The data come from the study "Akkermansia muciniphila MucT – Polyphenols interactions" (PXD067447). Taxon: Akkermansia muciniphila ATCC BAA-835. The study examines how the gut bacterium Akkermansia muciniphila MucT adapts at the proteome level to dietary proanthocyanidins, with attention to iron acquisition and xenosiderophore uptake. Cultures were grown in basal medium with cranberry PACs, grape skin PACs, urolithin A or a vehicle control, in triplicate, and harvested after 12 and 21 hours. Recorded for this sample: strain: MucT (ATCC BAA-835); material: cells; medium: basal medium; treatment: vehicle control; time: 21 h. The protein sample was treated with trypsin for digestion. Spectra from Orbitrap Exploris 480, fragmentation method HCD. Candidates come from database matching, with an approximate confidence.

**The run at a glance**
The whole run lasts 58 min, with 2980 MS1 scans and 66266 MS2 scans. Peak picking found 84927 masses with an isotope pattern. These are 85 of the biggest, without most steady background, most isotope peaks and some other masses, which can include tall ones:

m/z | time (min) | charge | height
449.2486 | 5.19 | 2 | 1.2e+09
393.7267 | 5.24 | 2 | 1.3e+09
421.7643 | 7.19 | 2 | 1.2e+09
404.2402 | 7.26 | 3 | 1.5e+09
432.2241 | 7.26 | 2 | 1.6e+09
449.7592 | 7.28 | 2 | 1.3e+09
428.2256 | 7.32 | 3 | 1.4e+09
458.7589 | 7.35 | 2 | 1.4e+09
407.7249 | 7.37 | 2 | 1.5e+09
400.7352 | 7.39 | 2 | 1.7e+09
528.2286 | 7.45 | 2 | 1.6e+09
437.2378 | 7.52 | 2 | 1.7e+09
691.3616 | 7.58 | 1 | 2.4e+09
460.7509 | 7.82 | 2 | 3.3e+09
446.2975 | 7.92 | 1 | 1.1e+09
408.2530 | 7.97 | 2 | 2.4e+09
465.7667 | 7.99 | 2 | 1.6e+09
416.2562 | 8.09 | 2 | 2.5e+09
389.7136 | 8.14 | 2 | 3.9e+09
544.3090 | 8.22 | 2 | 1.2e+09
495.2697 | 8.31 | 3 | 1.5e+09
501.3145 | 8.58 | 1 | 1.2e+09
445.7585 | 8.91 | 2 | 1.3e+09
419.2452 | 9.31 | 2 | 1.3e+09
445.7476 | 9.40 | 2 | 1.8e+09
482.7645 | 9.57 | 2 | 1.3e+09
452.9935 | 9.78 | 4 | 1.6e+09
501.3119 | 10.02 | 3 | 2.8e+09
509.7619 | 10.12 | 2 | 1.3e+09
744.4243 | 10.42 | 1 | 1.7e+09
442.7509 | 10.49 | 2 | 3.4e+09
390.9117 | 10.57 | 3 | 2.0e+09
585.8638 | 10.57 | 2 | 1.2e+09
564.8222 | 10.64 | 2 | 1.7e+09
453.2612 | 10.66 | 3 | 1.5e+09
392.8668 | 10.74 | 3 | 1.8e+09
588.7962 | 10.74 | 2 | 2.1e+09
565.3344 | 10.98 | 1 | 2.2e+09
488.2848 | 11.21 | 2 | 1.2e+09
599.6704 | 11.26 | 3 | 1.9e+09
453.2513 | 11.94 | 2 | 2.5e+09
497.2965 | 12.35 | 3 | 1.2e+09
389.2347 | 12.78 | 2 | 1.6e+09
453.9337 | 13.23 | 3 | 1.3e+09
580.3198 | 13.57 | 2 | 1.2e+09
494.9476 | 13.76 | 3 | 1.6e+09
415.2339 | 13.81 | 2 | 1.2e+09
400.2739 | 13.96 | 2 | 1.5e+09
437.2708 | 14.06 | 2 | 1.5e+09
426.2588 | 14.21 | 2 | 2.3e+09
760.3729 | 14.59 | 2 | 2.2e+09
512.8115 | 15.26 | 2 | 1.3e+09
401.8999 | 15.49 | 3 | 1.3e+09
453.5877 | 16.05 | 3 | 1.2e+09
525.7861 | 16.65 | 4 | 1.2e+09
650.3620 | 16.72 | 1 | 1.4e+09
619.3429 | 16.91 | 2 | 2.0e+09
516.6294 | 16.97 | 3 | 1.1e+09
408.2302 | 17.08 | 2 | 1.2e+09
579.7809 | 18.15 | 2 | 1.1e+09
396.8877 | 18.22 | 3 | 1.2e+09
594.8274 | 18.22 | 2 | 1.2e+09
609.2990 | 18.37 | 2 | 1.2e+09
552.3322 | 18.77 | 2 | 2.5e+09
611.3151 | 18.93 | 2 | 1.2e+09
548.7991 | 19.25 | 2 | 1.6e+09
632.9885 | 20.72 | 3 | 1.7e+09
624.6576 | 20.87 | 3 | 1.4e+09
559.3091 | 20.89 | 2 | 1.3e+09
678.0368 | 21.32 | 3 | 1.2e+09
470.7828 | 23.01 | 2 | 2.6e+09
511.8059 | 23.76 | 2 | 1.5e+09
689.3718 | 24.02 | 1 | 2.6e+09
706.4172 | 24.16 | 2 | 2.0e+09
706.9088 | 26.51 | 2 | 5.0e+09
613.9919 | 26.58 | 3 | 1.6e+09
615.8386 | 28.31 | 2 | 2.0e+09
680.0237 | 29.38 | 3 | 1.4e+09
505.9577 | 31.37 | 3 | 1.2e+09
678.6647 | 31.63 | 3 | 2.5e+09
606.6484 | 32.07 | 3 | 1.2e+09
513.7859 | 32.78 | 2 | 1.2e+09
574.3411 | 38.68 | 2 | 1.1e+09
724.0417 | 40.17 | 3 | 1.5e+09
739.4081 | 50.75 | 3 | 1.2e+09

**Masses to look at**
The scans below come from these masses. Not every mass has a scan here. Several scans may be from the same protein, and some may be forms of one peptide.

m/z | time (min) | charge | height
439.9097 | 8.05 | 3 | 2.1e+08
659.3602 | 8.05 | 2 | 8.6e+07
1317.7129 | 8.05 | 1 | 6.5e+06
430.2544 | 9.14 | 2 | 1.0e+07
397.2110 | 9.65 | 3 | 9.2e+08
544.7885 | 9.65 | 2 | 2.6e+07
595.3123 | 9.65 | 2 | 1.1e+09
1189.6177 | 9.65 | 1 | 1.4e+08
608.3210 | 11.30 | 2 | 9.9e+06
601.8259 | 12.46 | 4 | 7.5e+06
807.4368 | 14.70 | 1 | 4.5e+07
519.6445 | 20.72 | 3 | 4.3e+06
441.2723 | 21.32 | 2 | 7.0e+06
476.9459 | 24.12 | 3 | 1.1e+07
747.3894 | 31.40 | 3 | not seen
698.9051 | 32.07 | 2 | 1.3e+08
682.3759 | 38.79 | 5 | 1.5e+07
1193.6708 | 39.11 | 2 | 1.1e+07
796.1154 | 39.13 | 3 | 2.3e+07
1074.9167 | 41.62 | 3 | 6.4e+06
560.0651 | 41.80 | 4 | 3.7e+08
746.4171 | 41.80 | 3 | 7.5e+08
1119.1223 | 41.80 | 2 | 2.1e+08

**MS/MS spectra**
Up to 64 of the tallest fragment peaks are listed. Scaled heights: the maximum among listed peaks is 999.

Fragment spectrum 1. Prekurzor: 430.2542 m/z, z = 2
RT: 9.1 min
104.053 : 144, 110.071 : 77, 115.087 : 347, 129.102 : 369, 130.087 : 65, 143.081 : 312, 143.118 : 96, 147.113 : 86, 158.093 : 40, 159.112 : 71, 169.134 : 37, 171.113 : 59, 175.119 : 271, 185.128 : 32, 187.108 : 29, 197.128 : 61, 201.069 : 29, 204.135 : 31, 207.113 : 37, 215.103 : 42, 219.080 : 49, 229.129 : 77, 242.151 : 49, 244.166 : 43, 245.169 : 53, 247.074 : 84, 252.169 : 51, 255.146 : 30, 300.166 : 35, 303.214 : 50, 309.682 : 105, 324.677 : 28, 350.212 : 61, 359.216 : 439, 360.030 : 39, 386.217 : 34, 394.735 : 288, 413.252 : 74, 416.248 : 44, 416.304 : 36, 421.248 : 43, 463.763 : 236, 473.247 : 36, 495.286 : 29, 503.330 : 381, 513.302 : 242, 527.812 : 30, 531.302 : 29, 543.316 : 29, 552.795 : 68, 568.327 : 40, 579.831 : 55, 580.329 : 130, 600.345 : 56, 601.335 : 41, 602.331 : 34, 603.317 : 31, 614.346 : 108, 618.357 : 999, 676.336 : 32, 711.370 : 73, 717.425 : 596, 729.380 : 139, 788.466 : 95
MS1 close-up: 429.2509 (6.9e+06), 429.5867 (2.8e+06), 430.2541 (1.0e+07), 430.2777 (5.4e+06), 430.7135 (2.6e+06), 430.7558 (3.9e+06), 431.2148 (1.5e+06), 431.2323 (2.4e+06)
Best hit: AAVDSLKR
Confidence in the match: 99%
Annotated peaks: 618.36 is y5, 717.43 is y6, 359.22 is y6++, 503.33 is y4, 115.09 is a2, 143.08 is b2, 394.74 is y7++, 175.12 is y1, 309.68 is y5++, 143.12 is int(AV-CO), 788.47 is y7, 350.21 is y6-H2O++, 171.11 is int(AV), 600.35 is y5-H2O, 252.17 is y4++, 303.21 is y2, 242.15 is b3, 421.25 is p-H2O++, 215.10 is int(VD), 601.34 is y5-NH3, 158.09 is y1-NH3, 187.11 is int(VD-CO)
Probable second peptide in the scan: MDTPPTAK, 2+, precursor 430.71. Ions: 147.11 is y1, 247.07 is b2, 416.25 is y4, 513.30 is y5, 614.35 is y6, 729.38 is y7

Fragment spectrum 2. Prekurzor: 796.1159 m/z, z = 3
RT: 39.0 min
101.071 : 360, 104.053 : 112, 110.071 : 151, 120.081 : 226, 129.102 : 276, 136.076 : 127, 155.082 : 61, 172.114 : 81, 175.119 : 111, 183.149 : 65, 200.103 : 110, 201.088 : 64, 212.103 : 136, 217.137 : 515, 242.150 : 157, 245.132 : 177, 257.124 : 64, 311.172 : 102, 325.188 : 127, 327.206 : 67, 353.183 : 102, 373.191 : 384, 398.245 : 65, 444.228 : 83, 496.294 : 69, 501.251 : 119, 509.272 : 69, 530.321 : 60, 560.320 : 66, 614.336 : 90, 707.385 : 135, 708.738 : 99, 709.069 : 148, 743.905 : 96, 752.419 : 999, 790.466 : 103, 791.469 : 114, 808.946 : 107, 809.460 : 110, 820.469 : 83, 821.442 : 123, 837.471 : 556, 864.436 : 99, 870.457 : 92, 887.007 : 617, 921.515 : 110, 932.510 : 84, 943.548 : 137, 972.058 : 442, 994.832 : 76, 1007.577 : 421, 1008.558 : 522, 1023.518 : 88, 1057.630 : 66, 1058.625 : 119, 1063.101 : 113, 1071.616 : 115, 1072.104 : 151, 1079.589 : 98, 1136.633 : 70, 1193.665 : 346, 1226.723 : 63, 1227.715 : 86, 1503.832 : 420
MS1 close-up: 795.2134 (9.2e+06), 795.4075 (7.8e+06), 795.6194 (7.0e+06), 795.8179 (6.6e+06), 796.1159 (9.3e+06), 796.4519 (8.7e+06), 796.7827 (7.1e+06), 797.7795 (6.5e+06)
Best hit: MLQAGIVGLPNVGKSTLFNAVTR
Confidence in the match: 99%
Annotated peaks: 752.42 is y14++, 887.01 is y17++, 837.47 is y16++, 1008.56 is y9, 217.14 is a2, 972.06 is y19++, 1007.58 is y20++, 1503.83 is y14, 373.19 is b3, 101.07 is imm(Q), 1193.67 is b12, 120.08 is imm(F), 245.13 is b2, 242.15 is int(LQ), 943.55 is y18++, 212.10 is int(PN), 707.39 is y6, 325.19 is int(LPN), 501.25 is b5, 1071.62 is y21++, 1063.10 is y21-NH3++, 104.05 is imm(M), 175.12 is y1, 921.52 is y8, 200.10 is int(QA), 311.17 is int(PNV), 743.91 is y14-NH3++, 614.34 is b6, 820.47 is y7, 444.23 is b4, 327.21 is int(GIVG), 560.32 is y5, 257.12 is int(QAG)

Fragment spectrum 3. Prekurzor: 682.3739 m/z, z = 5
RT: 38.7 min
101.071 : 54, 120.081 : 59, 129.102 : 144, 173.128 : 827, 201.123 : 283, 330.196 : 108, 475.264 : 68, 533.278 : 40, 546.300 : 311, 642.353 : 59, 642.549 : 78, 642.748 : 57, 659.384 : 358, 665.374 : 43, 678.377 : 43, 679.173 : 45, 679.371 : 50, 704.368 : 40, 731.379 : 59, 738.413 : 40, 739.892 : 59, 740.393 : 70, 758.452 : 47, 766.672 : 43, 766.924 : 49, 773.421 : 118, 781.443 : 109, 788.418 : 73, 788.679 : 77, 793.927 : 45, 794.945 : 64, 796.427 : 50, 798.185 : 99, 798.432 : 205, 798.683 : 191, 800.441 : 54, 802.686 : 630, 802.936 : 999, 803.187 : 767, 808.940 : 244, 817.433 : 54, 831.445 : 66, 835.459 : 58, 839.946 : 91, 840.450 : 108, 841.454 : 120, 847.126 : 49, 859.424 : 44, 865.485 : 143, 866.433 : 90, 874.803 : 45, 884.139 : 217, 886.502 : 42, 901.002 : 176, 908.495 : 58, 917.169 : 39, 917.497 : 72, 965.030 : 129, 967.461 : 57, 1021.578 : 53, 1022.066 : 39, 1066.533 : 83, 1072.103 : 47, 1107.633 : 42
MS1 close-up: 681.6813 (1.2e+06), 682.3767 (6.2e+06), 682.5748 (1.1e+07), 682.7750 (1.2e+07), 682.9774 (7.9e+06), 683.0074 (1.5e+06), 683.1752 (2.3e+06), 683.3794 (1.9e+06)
Best hit: SLGSSNHANVVKATLQALASLRTSDQVLADRGK
Confidence in the match: 99%
Annotated peaks: 173.13 is a2, 659.38 is y6, 546.30 is y5, 201.12 is b2, 808.94 is y15++, 884.14 is b26+++, 901.00 is y17++, 129.10 is y1-H2O, 865.49 is y16++, 965.03 is y18++, 841.45 is b25+++, 773.42 is y14++, 781.44 is y22+++, 840.45 is b17++ 13C, 330.20 is y6++, 839.95 is b17++, 1066.53 is b11, 917.50 is b27+++ 13C, 740.39 is b15++, 475.26 is y4, 831.45 is b17-NH3++, 642.35 is y6-NH3, 967.46 is b10, 101.07 is imm(Q), 1021.58 is y19++, 1072.10 is y20++, 758.45 is y7, 886.50 is y8, 917.17 is b27+++

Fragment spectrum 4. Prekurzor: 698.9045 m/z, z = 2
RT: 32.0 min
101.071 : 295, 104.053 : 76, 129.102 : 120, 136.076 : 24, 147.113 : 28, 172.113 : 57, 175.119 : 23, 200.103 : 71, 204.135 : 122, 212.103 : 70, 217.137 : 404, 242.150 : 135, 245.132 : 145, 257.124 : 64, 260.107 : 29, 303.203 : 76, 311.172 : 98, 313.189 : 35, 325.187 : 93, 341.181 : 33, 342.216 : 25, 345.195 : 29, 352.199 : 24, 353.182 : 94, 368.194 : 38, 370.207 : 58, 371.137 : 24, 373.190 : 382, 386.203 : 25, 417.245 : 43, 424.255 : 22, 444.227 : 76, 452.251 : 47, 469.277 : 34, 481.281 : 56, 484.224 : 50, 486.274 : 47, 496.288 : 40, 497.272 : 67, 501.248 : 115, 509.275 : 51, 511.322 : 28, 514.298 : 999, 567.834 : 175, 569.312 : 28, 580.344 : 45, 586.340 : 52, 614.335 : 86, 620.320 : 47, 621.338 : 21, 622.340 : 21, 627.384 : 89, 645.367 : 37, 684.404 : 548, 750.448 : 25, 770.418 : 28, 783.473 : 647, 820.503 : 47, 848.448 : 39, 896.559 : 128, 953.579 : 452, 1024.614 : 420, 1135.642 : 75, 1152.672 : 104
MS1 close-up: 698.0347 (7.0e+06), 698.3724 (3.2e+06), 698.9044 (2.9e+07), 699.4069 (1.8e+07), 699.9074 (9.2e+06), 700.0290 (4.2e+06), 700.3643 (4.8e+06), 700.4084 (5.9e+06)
Against scan 2, this peptide measures about 989.53 Da lighter. Shared peaks include scan 2's b2, b3, b4, b5 and b6. Shifted by that mass: that scan's y14 to 514.30 (y5 here).
Best hit: MLQAGIVGLPNVGK
Confidence in the match: 99%
Annotated peaks: 514.30 is y5, 783.47 is y8, 684.40 is y7, 953.58 is y10, 1024.61 is y11, 217.14 is a2, 373.19 is b3, 101.07 is imm(Q), 245.13 is b2, 242.15 is int(LQ), 896.56 is y9, 204.14 is y2, 129.10 is y1-H2O, 501.25 is b5, 1152.67 is y12, 311.17 is int(PNV), 325.19 is int(LPN), 627.38 is y6, 614.34 is b6, 303.20 is y3, 444.23 is b4, 104.05 is imm(M), 1135.64 is y12-NH3, 200.10 is int(QA), 212.10 is int(PN), 497.27 is y5-NH3, 257.12 is int(QAG), 370.21 is int(LQAG), 586.34 is a6, 484.22 is b5-NH3, 417.25 is y4, 368.19 is int(PNVG), 313.19 is int(LQA), 345.20 is a3, 147.11 is y1, 770.42 is b8, 424.26 is int(LPNV)

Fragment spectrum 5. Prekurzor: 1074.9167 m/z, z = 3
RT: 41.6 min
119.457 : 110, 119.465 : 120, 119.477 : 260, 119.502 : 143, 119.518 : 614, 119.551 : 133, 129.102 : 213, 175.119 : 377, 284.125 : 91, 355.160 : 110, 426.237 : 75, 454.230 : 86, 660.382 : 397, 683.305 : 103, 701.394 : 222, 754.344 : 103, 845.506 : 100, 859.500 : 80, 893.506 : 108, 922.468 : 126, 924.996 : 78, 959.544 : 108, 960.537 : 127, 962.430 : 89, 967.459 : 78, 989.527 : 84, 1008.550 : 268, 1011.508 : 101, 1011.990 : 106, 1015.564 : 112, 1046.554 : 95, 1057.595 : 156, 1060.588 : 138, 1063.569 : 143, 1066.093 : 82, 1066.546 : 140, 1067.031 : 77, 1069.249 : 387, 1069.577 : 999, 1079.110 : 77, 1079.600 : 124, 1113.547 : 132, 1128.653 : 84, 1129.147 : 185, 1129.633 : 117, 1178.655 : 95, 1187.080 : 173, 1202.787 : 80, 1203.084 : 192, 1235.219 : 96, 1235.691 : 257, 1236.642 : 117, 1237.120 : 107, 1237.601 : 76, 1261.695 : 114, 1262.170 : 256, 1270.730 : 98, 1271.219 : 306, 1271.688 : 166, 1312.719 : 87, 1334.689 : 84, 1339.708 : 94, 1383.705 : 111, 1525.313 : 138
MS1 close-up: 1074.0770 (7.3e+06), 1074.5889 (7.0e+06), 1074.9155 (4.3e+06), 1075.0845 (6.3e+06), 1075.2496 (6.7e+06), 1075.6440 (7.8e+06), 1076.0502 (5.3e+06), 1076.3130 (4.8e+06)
Relative to scan 3, this peptide measures about 185.10 Da lighter. Recurring here: scan 3's b10 and b11. Shifted by that mass: that scan's y8 to 701.39 (y6 here).
Best hit: SLGSSNHANVVKATLQALASLRTSDQVLADR
Confidence in the match: 60%
Annotated peaks: 1069.58 is p-NH3+++ 13C, 1069.25 is p-NH3+++, 175.12 is y1, 701.39 is y6, 1129.15 is y21++ 13C, 1066.55 is b11, 1261.70 is b25++, 683.31 is b7, 754.34 is b8, 1270.73 is y24++, 1128.65 is y21++, 967.46 is b10, 1079.11 is y20++

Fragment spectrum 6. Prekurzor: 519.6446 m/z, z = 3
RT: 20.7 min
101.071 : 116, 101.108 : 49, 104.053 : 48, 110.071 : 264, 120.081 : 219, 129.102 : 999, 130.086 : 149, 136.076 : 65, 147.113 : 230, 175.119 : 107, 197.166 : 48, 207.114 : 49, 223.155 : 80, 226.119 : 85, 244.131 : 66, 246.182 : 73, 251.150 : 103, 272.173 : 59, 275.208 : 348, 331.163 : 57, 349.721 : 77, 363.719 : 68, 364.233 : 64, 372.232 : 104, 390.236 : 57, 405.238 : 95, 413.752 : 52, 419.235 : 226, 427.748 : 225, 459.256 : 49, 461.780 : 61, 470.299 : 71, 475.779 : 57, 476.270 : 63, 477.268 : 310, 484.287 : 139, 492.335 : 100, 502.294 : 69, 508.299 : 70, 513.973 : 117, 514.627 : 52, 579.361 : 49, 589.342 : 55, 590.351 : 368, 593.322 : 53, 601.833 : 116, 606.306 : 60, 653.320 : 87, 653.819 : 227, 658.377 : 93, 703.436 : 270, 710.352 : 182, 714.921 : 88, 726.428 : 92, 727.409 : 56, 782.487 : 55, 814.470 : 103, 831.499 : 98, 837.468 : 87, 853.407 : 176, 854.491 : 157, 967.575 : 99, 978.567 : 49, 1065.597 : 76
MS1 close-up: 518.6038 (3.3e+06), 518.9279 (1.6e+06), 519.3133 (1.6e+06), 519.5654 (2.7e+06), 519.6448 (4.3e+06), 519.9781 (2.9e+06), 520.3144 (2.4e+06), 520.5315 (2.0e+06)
Best hit: KLLHSFQLLSDKK
Confidence in the match: 99%
Annotated peaks: 129.10 is y1-H2O, 590.35 is y5, 275.21 is y2, 477.27 is y4, 703.44 is y6, 110.07 is imm(H), 147.11 is y1, 419.24 is b7-NH3++, 427.75 is b7++, 120.08 is imm(F), 854.49 is b7, 130.09 is y1-NH3, 484.29 is b8++, 513.97 is p-NH3+++, 101.07 is imm(Q), 601.83 is y10++, 814.47 is y7-NH3, 251.15 is int(LH), 492.34 is b4, 967.58 is b8, 831.50 is y7, 658.38 is y11++, 726.43 is b6, 714.92 is y12++, 837.47 is b7-NH3, 223.16 is int(LH-CO), 1065.60 is y9, 363.72 is b6++, 244.13 is int(DK), 364.23 is int(LLH), 331.16 is int(SDK), 475.78 is b8-NH3++, 390.24 is y3, 593.32 is y10-NH3++, 101.11 is a1, 579.36 is b5, 459.26 is y4-H2O, 978.57 is y8

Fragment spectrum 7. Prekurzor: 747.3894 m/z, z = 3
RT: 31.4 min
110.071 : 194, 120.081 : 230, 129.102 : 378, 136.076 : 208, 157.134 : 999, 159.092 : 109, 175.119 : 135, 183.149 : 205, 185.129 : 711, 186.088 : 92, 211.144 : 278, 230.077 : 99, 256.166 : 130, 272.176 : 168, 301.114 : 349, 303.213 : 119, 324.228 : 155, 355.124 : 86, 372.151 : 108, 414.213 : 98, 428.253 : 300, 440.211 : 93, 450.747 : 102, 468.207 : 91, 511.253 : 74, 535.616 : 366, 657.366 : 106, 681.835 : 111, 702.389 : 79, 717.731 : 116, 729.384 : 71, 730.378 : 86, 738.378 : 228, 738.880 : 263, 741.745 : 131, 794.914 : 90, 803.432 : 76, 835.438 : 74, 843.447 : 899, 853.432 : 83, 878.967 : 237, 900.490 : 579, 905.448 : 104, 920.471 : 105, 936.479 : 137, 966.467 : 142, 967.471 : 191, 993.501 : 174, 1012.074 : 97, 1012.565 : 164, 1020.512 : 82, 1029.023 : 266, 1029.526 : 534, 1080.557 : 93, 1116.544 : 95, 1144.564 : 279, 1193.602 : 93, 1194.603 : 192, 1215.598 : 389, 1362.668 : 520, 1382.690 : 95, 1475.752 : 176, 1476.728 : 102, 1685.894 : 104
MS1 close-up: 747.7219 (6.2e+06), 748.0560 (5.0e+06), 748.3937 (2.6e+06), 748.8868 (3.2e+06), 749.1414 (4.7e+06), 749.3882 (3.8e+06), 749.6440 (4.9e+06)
Best hit: no confident match

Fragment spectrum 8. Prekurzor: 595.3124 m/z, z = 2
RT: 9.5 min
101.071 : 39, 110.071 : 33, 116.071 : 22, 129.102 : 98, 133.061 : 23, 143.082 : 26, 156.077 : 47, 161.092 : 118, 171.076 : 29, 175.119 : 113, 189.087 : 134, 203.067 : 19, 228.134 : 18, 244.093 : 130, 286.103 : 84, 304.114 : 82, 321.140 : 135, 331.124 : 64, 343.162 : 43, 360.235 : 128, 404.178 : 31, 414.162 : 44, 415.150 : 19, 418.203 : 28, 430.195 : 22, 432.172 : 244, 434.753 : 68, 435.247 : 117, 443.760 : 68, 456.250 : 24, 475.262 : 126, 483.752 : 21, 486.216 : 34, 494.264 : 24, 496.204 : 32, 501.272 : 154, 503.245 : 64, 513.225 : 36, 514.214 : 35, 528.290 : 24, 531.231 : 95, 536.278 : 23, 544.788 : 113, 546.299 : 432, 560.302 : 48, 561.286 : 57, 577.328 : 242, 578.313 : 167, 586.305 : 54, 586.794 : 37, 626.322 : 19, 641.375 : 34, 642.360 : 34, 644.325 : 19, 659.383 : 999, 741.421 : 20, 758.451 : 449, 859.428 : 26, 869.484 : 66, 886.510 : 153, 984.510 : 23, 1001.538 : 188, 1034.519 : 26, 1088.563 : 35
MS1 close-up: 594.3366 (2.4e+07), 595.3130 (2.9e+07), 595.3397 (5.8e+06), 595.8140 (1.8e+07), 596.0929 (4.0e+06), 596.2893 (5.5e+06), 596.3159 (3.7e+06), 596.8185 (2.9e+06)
Relative to scan 3, the neutral mass is about 2218.22 Da lighter. Recurring here: scan 3's y4, y5, y6, y7 and y8.
Best hit: TSDQVLADRGK
Confidence in the match: 99%
Annotated peaks: 659.38 is y6, 758.45 is y7, 546.30 is y5, 432.17 is b4, 1001.54 is y9, 501.27 is y9++, 886.51 is y8, 189.09 is b2, 244.09 is int(DQ), 360.24 is y3, 475.26 is y4, 161.09 is a2, 435.25 is y8-NH3++, 544.79 is y10++, 129.10 is y1-H2O, 286.10 is b3-H2O, 304.11 is b3, 434.75 is y8-H2O++, 443.76 is y8++, 869.48 is y8-NH3, 331.12 is int(SDQ), 586.31 is p-H2O++, 414.16 is b4-H2O, 343.16 is int(DQV), 101.07 is imm(Q), 586.79 is p-NH3++, 513.23 is b5-H2O, 514.21 is b5-NH3, 1088.56 is y10, 641.38 is y6-H2O, 642.36 is y6-NH3, 404.18 is a4, 171.08 is b2-H2O, 528.29 is y5-H2O, 536.28 is y10-NH3++, 984.51 is y9-NH3, 430.20 is int(SDQV), 741.42 is y7-NH3, 644.33 is b6, 415.15 is b4-NH3, 203.07 is int(SD), 228.13 is int(QV)

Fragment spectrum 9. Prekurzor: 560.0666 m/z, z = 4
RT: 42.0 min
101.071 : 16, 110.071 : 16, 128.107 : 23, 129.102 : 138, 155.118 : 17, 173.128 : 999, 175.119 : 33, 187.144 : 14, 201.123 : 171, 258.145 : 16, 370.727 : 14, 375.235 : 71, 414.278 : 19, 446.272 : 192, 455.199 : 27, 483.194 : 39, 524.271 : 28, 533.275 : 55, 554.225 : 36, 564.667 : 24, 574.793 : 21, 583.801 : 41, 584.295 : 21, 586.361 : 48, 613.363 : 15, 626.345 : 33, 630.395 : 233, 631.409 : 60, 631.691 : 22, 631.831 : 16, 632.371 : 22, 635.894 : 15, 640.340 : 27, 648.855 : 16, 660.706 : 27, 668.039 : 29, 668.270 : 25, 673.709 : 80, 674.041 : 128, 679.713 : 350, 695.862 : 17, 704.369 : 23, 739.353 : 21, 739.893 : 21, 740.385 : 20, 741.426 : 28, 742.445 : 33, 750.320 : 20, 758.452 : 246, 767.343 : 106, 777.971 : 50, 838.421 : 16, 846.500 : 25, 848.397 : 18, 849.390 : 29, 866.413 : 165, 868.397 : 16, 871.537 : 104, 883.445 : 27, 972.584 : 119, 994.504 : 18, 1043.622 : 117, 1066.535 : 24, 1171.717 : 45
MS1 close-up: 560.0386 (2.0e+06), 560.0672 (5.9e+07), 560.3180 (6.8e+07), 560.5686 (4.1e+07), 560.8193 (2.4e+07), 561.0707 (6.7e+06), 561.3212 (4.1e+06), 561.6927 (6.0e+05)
Best hit: SLGSSNHANVVKATLQALASLR
Confidence in the match: 99%
Annotated peaks: 173.13 is a2, 679.71 is y20+++, 758.45 is y7, 630.40 is y6, 446.27 is y4, 201.12 is b2, 972.58 is y9, 1043.62 is y10, 871.54 is y8, 375.24 is y3, 777.97 is y15++, 586.36 is y11++, 1171.72 is y11, 175.12 is y1, 742.45 is y14++, 741.43 is y7-NH3, 660.71 is y19+++, 846.50 is y16++, 1066.54 is b11, 564.67 is y16+++, 631.69 is y18+++, 258.15 is b3, 110.07 is imm(H), 101.07 is imm(Q), 868.40 is b9, 613.36 is y6-NH3, 635.89 is y12++, 370.73 is y7-H2O++

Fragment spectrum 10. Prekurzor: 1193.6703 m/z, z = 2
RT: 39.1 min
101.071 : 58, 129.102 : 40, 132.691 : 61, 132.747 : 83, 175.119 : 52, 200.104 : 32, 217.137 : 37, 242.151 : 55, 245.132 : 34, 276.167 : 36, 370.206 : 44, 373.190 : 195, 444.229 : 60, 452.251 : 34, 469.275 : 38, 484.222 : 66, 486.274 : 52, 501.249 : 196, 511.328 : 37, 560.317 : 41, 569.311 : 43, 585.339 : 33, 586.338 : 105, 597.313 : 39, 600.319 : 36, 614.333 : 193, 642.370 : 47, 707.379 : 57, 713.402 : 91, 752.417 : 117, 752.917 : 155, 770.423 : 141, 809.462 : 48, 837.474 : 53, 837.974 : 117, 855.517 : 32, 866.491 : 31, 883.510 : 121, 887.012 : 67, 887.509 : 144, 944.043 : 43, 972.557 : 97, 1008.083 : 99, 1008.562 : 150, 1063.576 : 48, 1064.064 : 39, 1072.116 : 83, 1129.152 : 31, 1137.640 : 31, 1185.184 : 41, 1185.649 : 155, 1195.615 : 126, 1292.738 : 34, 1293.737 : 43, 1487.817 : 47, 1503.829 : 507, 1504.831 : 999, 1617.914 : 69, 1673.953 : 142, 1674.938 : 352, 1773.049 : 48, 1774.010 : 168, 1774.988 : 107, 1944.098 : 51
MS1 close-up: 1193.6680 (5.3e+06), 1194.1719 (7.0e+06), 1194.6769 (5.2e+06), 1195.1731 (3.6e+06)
Same neutral mass as scan 2, in a different charge state and at about the same time. Recurring here: scan 2's b6, y1, y5, y6, y14, y14++, y16++ and y17++.
Best hit: MLQAGIVGLPNVGKSTLFNAVTR
Confidence in the match: 99%
Annotated peaks: 1503.83 is y14, 501.25 is b5, 373.19 is b3, 614.33 is b6, 752.92 is y14++ 13C, 770.42 is b8, 883.51 is b9, 752.42 is y14++, 586.34 is a6, 713.40 is b7, 887.01 is y17++, 484.22 is b5-NH3, 444.23 is b4, 101.07 is imm(Q), 707.38 is y6, 242.15 is int(AGI), 837.47 is y16++, 175.12 is y1, 1293.74 is y12 13C, 560.32 is y5, 597.31 is b6-NH3, 217.14 is a2, 276.17 is y2, 245.13 is b2, 1292.74 is y12, 855.52 is a9

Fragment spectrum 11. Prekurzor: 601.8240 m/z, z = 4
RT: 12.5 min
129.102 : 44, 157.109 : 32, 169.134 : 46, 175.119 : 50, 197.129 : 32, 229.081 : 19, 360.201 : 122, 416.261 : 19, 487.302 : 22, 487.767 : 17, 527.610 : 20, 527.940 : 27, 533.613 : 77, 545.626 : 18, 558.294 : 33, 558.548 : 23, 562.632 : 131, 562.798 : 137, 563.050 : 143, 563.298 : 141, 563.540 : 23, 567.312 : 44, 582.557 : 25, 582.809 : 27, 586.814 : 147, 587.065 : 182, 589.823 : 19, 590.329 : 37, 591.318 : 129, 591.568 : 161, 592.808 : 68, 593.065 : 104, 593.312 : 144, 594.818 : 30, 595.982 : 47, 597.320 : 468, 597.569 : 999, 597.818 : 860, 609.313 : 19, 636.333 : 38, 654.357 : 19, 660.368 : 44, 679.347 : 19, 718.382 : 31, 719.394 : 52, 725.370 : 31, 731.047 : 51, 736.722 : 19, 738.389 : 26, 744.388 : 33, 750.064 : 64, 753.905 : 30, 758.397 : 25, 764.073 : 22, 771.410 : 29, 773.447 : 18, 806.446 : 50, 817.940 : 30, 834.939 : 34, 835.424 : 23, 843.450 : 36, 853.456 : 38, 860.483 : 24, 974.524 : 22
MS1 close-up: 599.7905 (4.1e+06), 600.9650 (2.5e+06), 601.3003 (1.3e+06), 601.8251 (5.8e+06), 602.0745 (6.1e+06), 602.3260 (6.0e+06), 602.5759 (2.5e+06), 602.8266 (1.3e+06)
Best hit: no confident match

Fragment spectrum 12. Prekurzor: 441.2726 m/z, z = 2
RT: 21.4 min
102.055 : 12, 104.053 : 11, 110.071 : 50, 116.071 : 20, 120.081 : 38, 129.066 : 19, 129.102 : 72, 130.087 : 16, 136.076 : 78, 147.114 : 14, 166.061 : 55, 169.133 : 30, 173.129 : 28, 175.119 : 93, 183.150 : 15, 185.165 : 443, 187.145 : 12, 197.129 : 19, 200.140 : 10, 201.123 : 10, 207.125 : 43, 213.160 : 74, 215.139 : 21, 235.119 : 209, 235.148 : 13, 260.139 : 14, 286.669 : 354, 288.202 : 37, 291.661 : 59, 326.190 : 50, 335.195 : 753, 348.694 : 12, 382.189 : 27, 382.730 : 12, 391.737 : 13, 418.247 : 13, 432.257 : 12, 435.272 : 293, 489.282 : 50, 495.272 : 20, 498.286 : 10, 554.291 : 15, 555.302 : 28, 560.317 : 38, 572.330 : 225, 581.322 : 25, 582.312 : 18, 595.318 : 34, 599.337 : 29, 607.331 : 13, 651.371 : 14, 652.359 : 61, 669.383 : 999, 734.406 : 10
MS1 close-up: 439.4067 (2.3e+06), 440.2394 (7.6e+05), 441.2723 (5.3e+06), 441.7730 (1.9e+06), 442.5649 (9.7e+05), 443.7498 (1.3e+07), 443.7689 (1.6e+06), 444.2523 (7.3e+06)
Best hit: VIPHFIR
Confidence in the match: 99%
Annotated peaks: 669.38 is y5, 335.20 is y5++, 185.17 is a2, 286.67 is y4++, 435.27 is y3, 572.33 is y4, 235.12 is int(PH), 175.12 is y1, 213.16 is b2, 652.36 is y5-NH3, 110.07 is imm(H), 207.13 is int(PH-CO), 120.08 is imm(F), 288.20 is y2, 555.30 is y4-NH3, 382.19 is int(PHF), 495.27 is int(IPHF), 418.25 is y3-NH3, 391.74 is y6++

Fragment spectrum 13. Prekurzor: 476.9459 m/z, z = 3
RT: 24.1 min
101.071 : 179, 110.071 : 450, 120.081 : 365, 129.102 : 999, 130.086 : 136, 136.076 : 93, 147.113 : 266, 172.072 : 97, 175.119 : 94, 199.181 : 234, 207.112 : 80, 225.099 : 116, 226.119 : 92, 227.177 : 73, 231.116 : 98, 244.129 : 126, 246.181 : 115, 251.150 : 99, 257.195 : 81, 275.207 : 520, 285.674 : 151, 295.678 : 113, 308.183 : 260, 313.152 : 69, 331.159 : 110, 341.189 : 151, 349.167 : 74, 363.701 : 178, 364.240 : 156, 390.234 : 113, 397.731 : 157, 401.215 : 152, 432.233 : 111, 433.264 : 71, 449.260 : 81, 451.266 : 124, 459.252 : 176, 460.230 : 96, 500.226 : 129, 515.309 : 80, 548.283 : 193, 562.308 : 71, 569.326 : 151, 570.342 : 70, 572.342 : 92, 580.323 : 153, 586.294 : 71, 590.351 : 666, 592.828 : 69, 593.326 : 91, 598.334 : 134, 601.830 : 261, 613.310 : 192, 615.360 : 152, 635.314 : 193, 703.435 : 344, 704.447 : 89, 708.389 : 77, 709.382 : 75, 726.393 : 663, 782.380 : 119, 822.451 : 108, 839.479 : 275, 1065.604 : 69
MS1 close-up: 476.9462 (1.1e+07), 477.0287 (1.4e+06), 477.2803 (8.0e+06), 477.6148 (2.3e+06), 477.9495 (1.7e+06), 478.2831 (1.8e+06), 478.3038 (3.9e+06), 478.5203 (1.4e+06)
Against scan 6, the neutral mass is about 128.10 Da lighter. Recurring here: that scan's y1, y2, y3, y5, y6 and y10++. Shifted by that mass, divided by the ion's charge: scan 6's b5 to 451.27 (b4 here), b6 to 598.33 (b5 here), b7 to 726.39 (b6 here), b7++ to 363.70 (b6++ here), b8 to 839.48 (b7 here).
Best hit: LLHSFQLLSDKK
Confidence in the match: 99%
Annotated peaks: 129.10 is y1-H2O, 590.35 is y5, 726.39 is b6, 275.21 is y2, 110.07 is imm(H), 120.08 is imm(F), 703.44 is y6, 839.48 is b7, 147.11 is y1, 601.83 is y10++, 199.18 is a2, 101.07 is imm(Q), 363.70 is b6++, 459.25 is y4-H2O, 580.32 is b5-H2O, 130.09 is y1-NH3, 598.33 is b5, 500.23 is int(HSFQ), 244.13 is int(DK), 451.27 is b4, 225.10 is int(HS), 390.23 is y3, 295.68 is y5++, 331.16 is int(SDK), 822.45 is b7-NH3, 251.15 is int(LH), 572.34 is y5-H2O, 593.33 is y10-H2O++ 13C, 257.20 is y2-H2O, 708.39 is b6-H2O, 227.18 is b2, 570.34 is a5, 592.83 is y10-H2O++, 313.15 is int(SDK-H2O)

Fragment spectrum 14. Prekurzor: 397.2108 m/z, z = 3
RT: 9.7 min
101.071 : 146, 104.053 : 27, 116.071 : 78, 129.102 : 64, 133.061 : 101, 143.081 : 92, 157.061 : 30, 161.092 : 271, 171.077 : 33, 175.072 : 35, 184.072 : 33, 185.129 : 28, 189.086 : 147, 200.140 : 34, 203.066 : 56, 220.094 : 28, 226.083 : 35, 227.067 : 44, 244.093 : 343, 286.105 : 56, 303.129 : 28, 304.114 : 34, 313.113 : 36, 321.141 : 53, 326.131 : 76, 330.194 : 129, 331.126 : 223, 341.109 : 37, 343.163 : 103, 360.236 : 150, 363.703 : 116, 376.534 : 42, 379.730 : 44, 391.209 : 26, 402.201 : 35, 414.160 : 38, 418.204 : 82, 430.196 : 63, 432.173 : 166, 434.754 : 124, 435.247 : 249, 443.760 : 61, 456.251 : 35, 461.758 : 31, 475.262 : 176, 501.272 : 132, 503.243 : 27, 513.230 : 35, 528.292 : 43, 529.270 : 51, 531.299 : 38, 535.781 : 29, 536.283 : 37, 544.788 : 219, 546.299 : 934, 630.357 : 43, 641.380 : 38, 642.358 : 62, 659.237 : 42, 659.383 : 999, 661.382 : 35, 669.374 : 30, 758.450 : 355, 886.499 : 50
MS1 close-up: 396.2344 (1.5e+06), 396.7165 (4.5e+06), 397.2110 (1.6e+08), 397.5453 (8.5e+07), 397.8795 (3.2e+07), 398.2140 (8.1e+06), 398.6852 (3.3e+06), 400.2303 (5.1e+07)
Same neutral mass as scan 8, in a different charge state and at about the same time. The peaks in common include scan 8's y4, y5, y6, y7, y8, y8++, y9++ and y10++.
Best hit: TSDQVLADRGK
Confidence in the match: 99%
Annotated peaks: 659.38 is y6, 546.30 is y5, 758.45 is y7, 244.09 is int(DQ), 161.09 is a2, 435.25 is y8-NH3++, 331.13 is int(SDQ), 544.79 is y10++, 475.26 is y4, 432.17 is b4, 360.24 is y3, 189.09 is b2, 101.07 is imm(Q), 501.27 is y9++, 330.19 is y6++, 434.75 is y8-H2O++, 343.16 is int(DQV), 129.10 is y1-H2O, 430.20 is int(SDQV), 642.36 is y6-NH3, 443.76 is y8++, 286.11 is b3-H2O, 203.07 is int(SD), 529.27 is y5-NH3, 886.50 is y8, 379.73 is y7++, 528.29 is y5-H2O, 641.38 is y6-H2O, 414.16 is b4-H2O, 536.28 is y10-H2O++ 13C, 313.11 is int(SDQ-H2O), 175.07 is int(SD-CO), 513.23 is b5-H2O, 304.11 is b3, 171.08 is b2-H2O, 535.78 is y10-H2O++, 185.13 is int(LA), 391.21 is p-H2O+++

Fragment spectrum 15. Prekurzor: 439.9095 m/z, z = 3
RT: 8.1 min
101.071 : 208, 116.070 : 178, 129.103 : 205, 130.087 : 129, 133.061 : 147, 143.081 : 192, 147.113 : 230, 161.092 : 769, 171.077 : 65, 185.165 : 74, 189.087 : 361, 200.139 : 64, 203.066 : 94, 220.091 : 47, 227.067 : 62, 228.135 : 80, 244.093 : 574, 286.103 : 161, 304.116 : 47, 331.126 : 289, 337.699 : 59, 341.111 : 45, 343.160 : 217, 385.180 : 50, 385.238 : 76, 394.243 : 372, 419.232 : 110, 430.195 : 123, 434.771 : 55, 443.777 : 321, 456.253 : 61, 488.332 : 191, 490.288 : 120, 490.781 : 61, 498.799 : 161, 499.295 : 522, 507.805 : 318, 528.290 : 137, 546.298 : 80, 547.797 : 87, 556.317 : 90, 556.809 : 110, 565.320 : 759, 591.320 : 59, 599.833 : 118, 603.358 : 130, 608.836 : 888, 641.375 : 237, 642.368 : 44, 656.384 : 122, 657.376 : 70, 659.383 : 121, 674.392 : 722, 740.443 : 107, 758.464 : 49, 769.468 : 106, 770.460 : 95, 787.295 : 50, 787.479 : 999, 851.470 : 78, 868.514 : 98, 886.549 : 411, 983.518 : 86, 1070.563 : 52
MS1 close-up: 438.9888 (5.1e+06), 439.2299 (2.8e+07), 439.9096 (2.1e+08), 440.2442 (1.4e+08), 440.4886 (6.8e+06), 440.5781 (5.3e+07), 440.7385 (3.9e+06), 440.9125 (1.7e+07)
Against scan 14, the neutral mass is about 128.10 Da heavier. Recurring here: that scan's b2 and b3. Shifted by that mass, divided by the ion's charge: scan 14's y3 to 488.33 (y4 here), y4 to 603.36 (y5 here), y5 to 674.39 (y6 here), y6 to 787.48 (y7 here), y6++ to 394.24 (y7++ here).
Best hit: TSDQVLADRGKK
Confidence in the match: 99%
Annotated peaks: 787.48 is y7, 608.84 is y11++, 161.09 is a2, 565.32 is y10++, 674.39 is y6, 244.09 is int(DQ), 499.30 is y9-NH3++, 886.55 is y8, 394.24 is y7++, 189.09 is b2, 443.78 is y8++, 507.81 is y9++, 331.13 is int(SDQ), 147.11 is y1, 343.16 is int(DQV), 101.07 is imm(Q), 129.10 is y1-H2O, 488.33 is y4, 286.10 is b3-H2O, 498.80 is y9-H2O++, 603.36 is y5, 130.09 is y1-NH3, 430.20 is int(SDQV), 656.38 is y6-H2O, 599.83 is y11-H2O++, 556.81 is y10-NH3++, 769.47 is y7-H2O, 770.46 is y7-NH3, 203.07 is int(SD), 556.32 is y10-H2O++, 228.14 is int(QV), 385.24 is y7-H2O++, 171.08 is b2-H2O, 200.14 is int(QV-CO), 456.25 is int(LADR), 337.70 is y6++, 434.77 is y8-H2O++, 304.12 is b3

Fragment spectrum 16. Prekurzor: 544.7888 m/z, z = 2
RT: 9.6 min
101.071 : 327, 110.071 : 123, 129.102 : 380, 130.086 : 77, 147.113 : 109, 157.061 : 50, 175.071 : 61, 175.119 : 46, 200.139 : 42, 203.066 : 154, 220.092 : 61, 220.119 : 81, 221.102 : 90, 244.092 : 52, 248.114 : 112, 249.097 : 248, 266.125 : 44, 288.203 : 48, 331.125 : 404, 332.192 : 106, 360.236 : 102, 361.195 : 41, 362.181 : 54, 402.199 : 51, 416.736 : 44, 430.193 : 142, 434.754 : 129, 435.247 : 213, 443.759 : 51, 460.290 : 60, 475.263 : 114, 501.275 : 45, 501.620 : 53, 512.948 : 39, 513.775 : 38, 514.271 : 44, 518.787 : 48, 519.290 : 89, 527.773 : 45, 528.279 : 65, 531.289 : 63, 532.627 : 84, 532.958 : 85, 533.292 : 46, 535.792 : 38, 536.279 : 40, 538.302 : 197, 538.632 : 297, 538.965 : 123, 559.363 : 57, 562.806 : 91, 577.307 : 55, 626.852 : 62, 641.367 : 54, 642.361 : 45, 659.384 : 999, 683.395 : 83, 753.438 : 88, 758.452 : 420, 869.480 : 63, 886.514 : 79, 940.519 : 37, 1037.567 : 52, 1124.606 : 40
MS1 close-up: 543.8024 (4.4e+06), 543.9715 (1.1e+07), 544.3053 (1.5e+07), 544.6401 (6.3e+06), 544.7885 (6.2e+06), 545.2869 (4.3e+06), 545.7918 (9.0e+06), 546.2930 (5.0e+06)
Compared with scan 8, the neutral mass is about 101.05 Da lighter. The two peak together, so the shorter may have broken off the longer in the ion source. Recurring here: that scan's y3, y4, y6, y7, y8, y8++ and y9++. Moved by the same mass: that scan's b3 to 203.07 (b2 here), b4 to 331.13 (b3 here).
Best hit: SDQVLADRGK
Confidence in the match: 99%
Annotated peaks: 659.38 is y6, 758.45 is y7, 331.13 is b3, 129.10 is y1-H2O, 101.07 is imm(Q), 435.25 is y8-NH3++, 203.07 is b2, 430.19 is b4, 434.75 is y8-H2O++, 475.26 is y4, 147.11 is y1, 360.24 is y3, 886.51 is y8, 130.09 is y1-NH3, 869.48 is y8-NH3, 175.07 is a2, 641.37 is y6-H2O, 244.09 is int(DQ), 402.20 is a4, 443.76 is y8++, 501.28 is y9++, 642.36 is y6-NH3, 536.28 is p-NH3++

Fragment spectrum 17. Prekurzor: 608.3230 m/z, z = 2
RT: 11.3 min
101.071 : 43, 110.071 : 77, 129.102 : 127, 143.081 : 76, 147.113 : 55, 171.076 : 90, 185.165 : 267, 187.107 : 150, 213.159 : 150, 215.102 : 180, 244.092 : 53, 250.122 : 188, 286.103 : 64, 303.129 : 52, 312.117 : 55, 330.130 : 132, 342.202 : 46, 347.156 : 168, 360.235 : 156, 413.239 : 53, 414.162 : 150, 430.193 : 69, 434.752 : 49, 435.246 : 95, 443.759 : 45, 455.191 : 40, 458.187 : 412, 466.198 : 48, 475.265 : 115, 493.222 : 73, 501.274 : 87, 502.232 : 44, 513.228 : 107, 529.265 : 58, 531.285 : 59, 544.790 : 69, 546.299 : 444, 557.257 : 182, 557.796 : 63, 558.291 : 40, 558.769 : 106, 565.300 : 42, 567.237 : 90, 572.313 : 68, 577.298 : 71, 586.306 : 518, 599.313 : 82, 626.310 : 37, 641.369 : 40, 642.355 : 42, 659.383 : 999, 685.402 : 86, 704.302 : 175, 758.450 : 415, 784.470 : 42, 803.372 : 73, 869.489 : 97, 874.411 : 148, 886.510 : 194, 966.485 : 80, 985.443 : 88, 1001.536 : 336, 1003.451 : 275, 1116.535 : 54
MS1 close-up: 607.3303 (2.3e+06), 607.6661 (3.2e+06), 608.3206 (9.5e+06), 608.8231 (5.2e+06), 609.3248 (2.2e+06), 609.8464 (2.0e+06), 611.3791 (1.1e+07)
Compared with scan 14, the neutral mass is about 26.02 Da heavier. Shared peaks include scan 14's y4, y5, y6, y7, y8, y8++, y9++ and y10++. Moved by the same mass: that scan's b2 to 215.10, b3 to 330.13, b4 to 458.19.
Best hit: (+26)-TSDQVLADRGK
Confidence in the match: 90%
Annotated peaks: 659.38 is y6, 546.30 is y5, 758.45 is y7, 458.19 is b4, 1001.54 is y9, 185.17 is int(VL-CO), 886.51 is y8, 557.26 is b5, 215.10 is b2, 360.24 is y3, 213.16 is int(VL), 187.11 is a2, 330.13 is b3, 129.10 is y1-H2O, 475.27 is y4, 869.49 is y8-NH3, 435.25 is y8-NH3++, 501.27 is y9++, 599.31 is p-H2O++, 544.79 is y10++, 430.19 is a4, 529.27 is a5, 312.12 is b3-H2O, 147.11 is y1, 244.09 is int(DQ), 434.75 is y8-H2O++, 443.76 is y8++, 101.07 is imm(Q), 642.36 is y6-NH3, 641.37 is y6-H2O

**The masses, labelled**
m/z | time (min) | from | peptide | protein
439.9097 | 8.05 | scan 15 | TSDQVLADRGKK | rpsE
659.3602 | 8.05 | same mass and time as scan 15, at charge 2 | TSDQVLADRGKK | rpsE
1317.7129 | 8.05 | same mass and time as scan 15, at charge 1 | TSDQVLADRGKK | rpsE
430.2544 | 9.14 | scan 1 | AAVDSLKR | Heavy metal translocating P-type ATPase (B2UQH4)
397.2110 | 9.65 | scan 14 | TSDQVLADRGK | rpsE
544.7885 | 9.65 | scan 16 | SDQVLADRGK | rpsE
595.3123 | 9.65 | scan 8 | TSDQVLADRGK | rpsE
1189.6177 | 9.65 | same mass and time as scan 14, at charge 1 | TSDQVLADRGK | rpsE
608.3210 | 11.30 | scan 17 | (+26)-TSDQVLADRGK | rpsE
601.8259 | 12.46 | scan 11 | unassigned | -
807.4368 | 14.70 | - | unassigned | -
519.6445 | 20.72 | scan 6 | KLLHSFQLLSDKK | ychF
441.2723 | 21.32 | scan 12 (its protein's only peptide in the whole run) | VIPHFIR | Glycosyl transferase group 1 (B2UR18) (rests on one peptide)
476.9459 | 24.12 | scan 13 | LLHSFQLLSDKK | ychF
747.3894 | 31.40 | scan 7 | unassigned | -
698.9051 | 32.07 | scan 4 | MLQAGIVGLPNVGK | ychF
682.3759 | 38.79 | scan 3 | SLGSSNHANVVKATLQALASLRTSDQVLADRGK | rpsE
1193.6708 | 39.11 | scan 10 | MLQAGIVGLPNVGKSTLFNAVTR | ychF
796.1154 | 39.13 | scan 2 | MLQAGIVGLPNVGKSTLFNAVTR | ychF
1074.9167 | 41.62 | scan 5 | SLGSSNHANVVKATLQALASLRTSDQVLADR (uncertain) | rpsE, if the peptide is right
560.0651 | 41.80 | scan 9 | SLGSSNHANVVKATLQALASLR | rpsE
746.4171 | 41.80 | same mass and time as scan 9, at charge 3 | SLGSSNHANVVKATLQALASLR | rpsE
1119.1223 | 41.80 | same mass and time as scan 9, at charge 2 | SLGSSNHANVVKATLQALASLR | rpsE

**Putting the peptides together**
- Scans 2, 4, 6, 10 and 13: 4 peptides of Ribosome-binding ATPase YchF (ychF, B2UNH1). These scans cover residues 1-23 and 191-203 of its 373 residues.
- Scans 3, 8, 9, 14, 15, 16 and 17: 5 peptides of Small ribosomal subunit protein uS5 (rpsE, A0A2N8I790). These scans cover residues 182-215 of its 220 residues. Scan 5 may belong here too.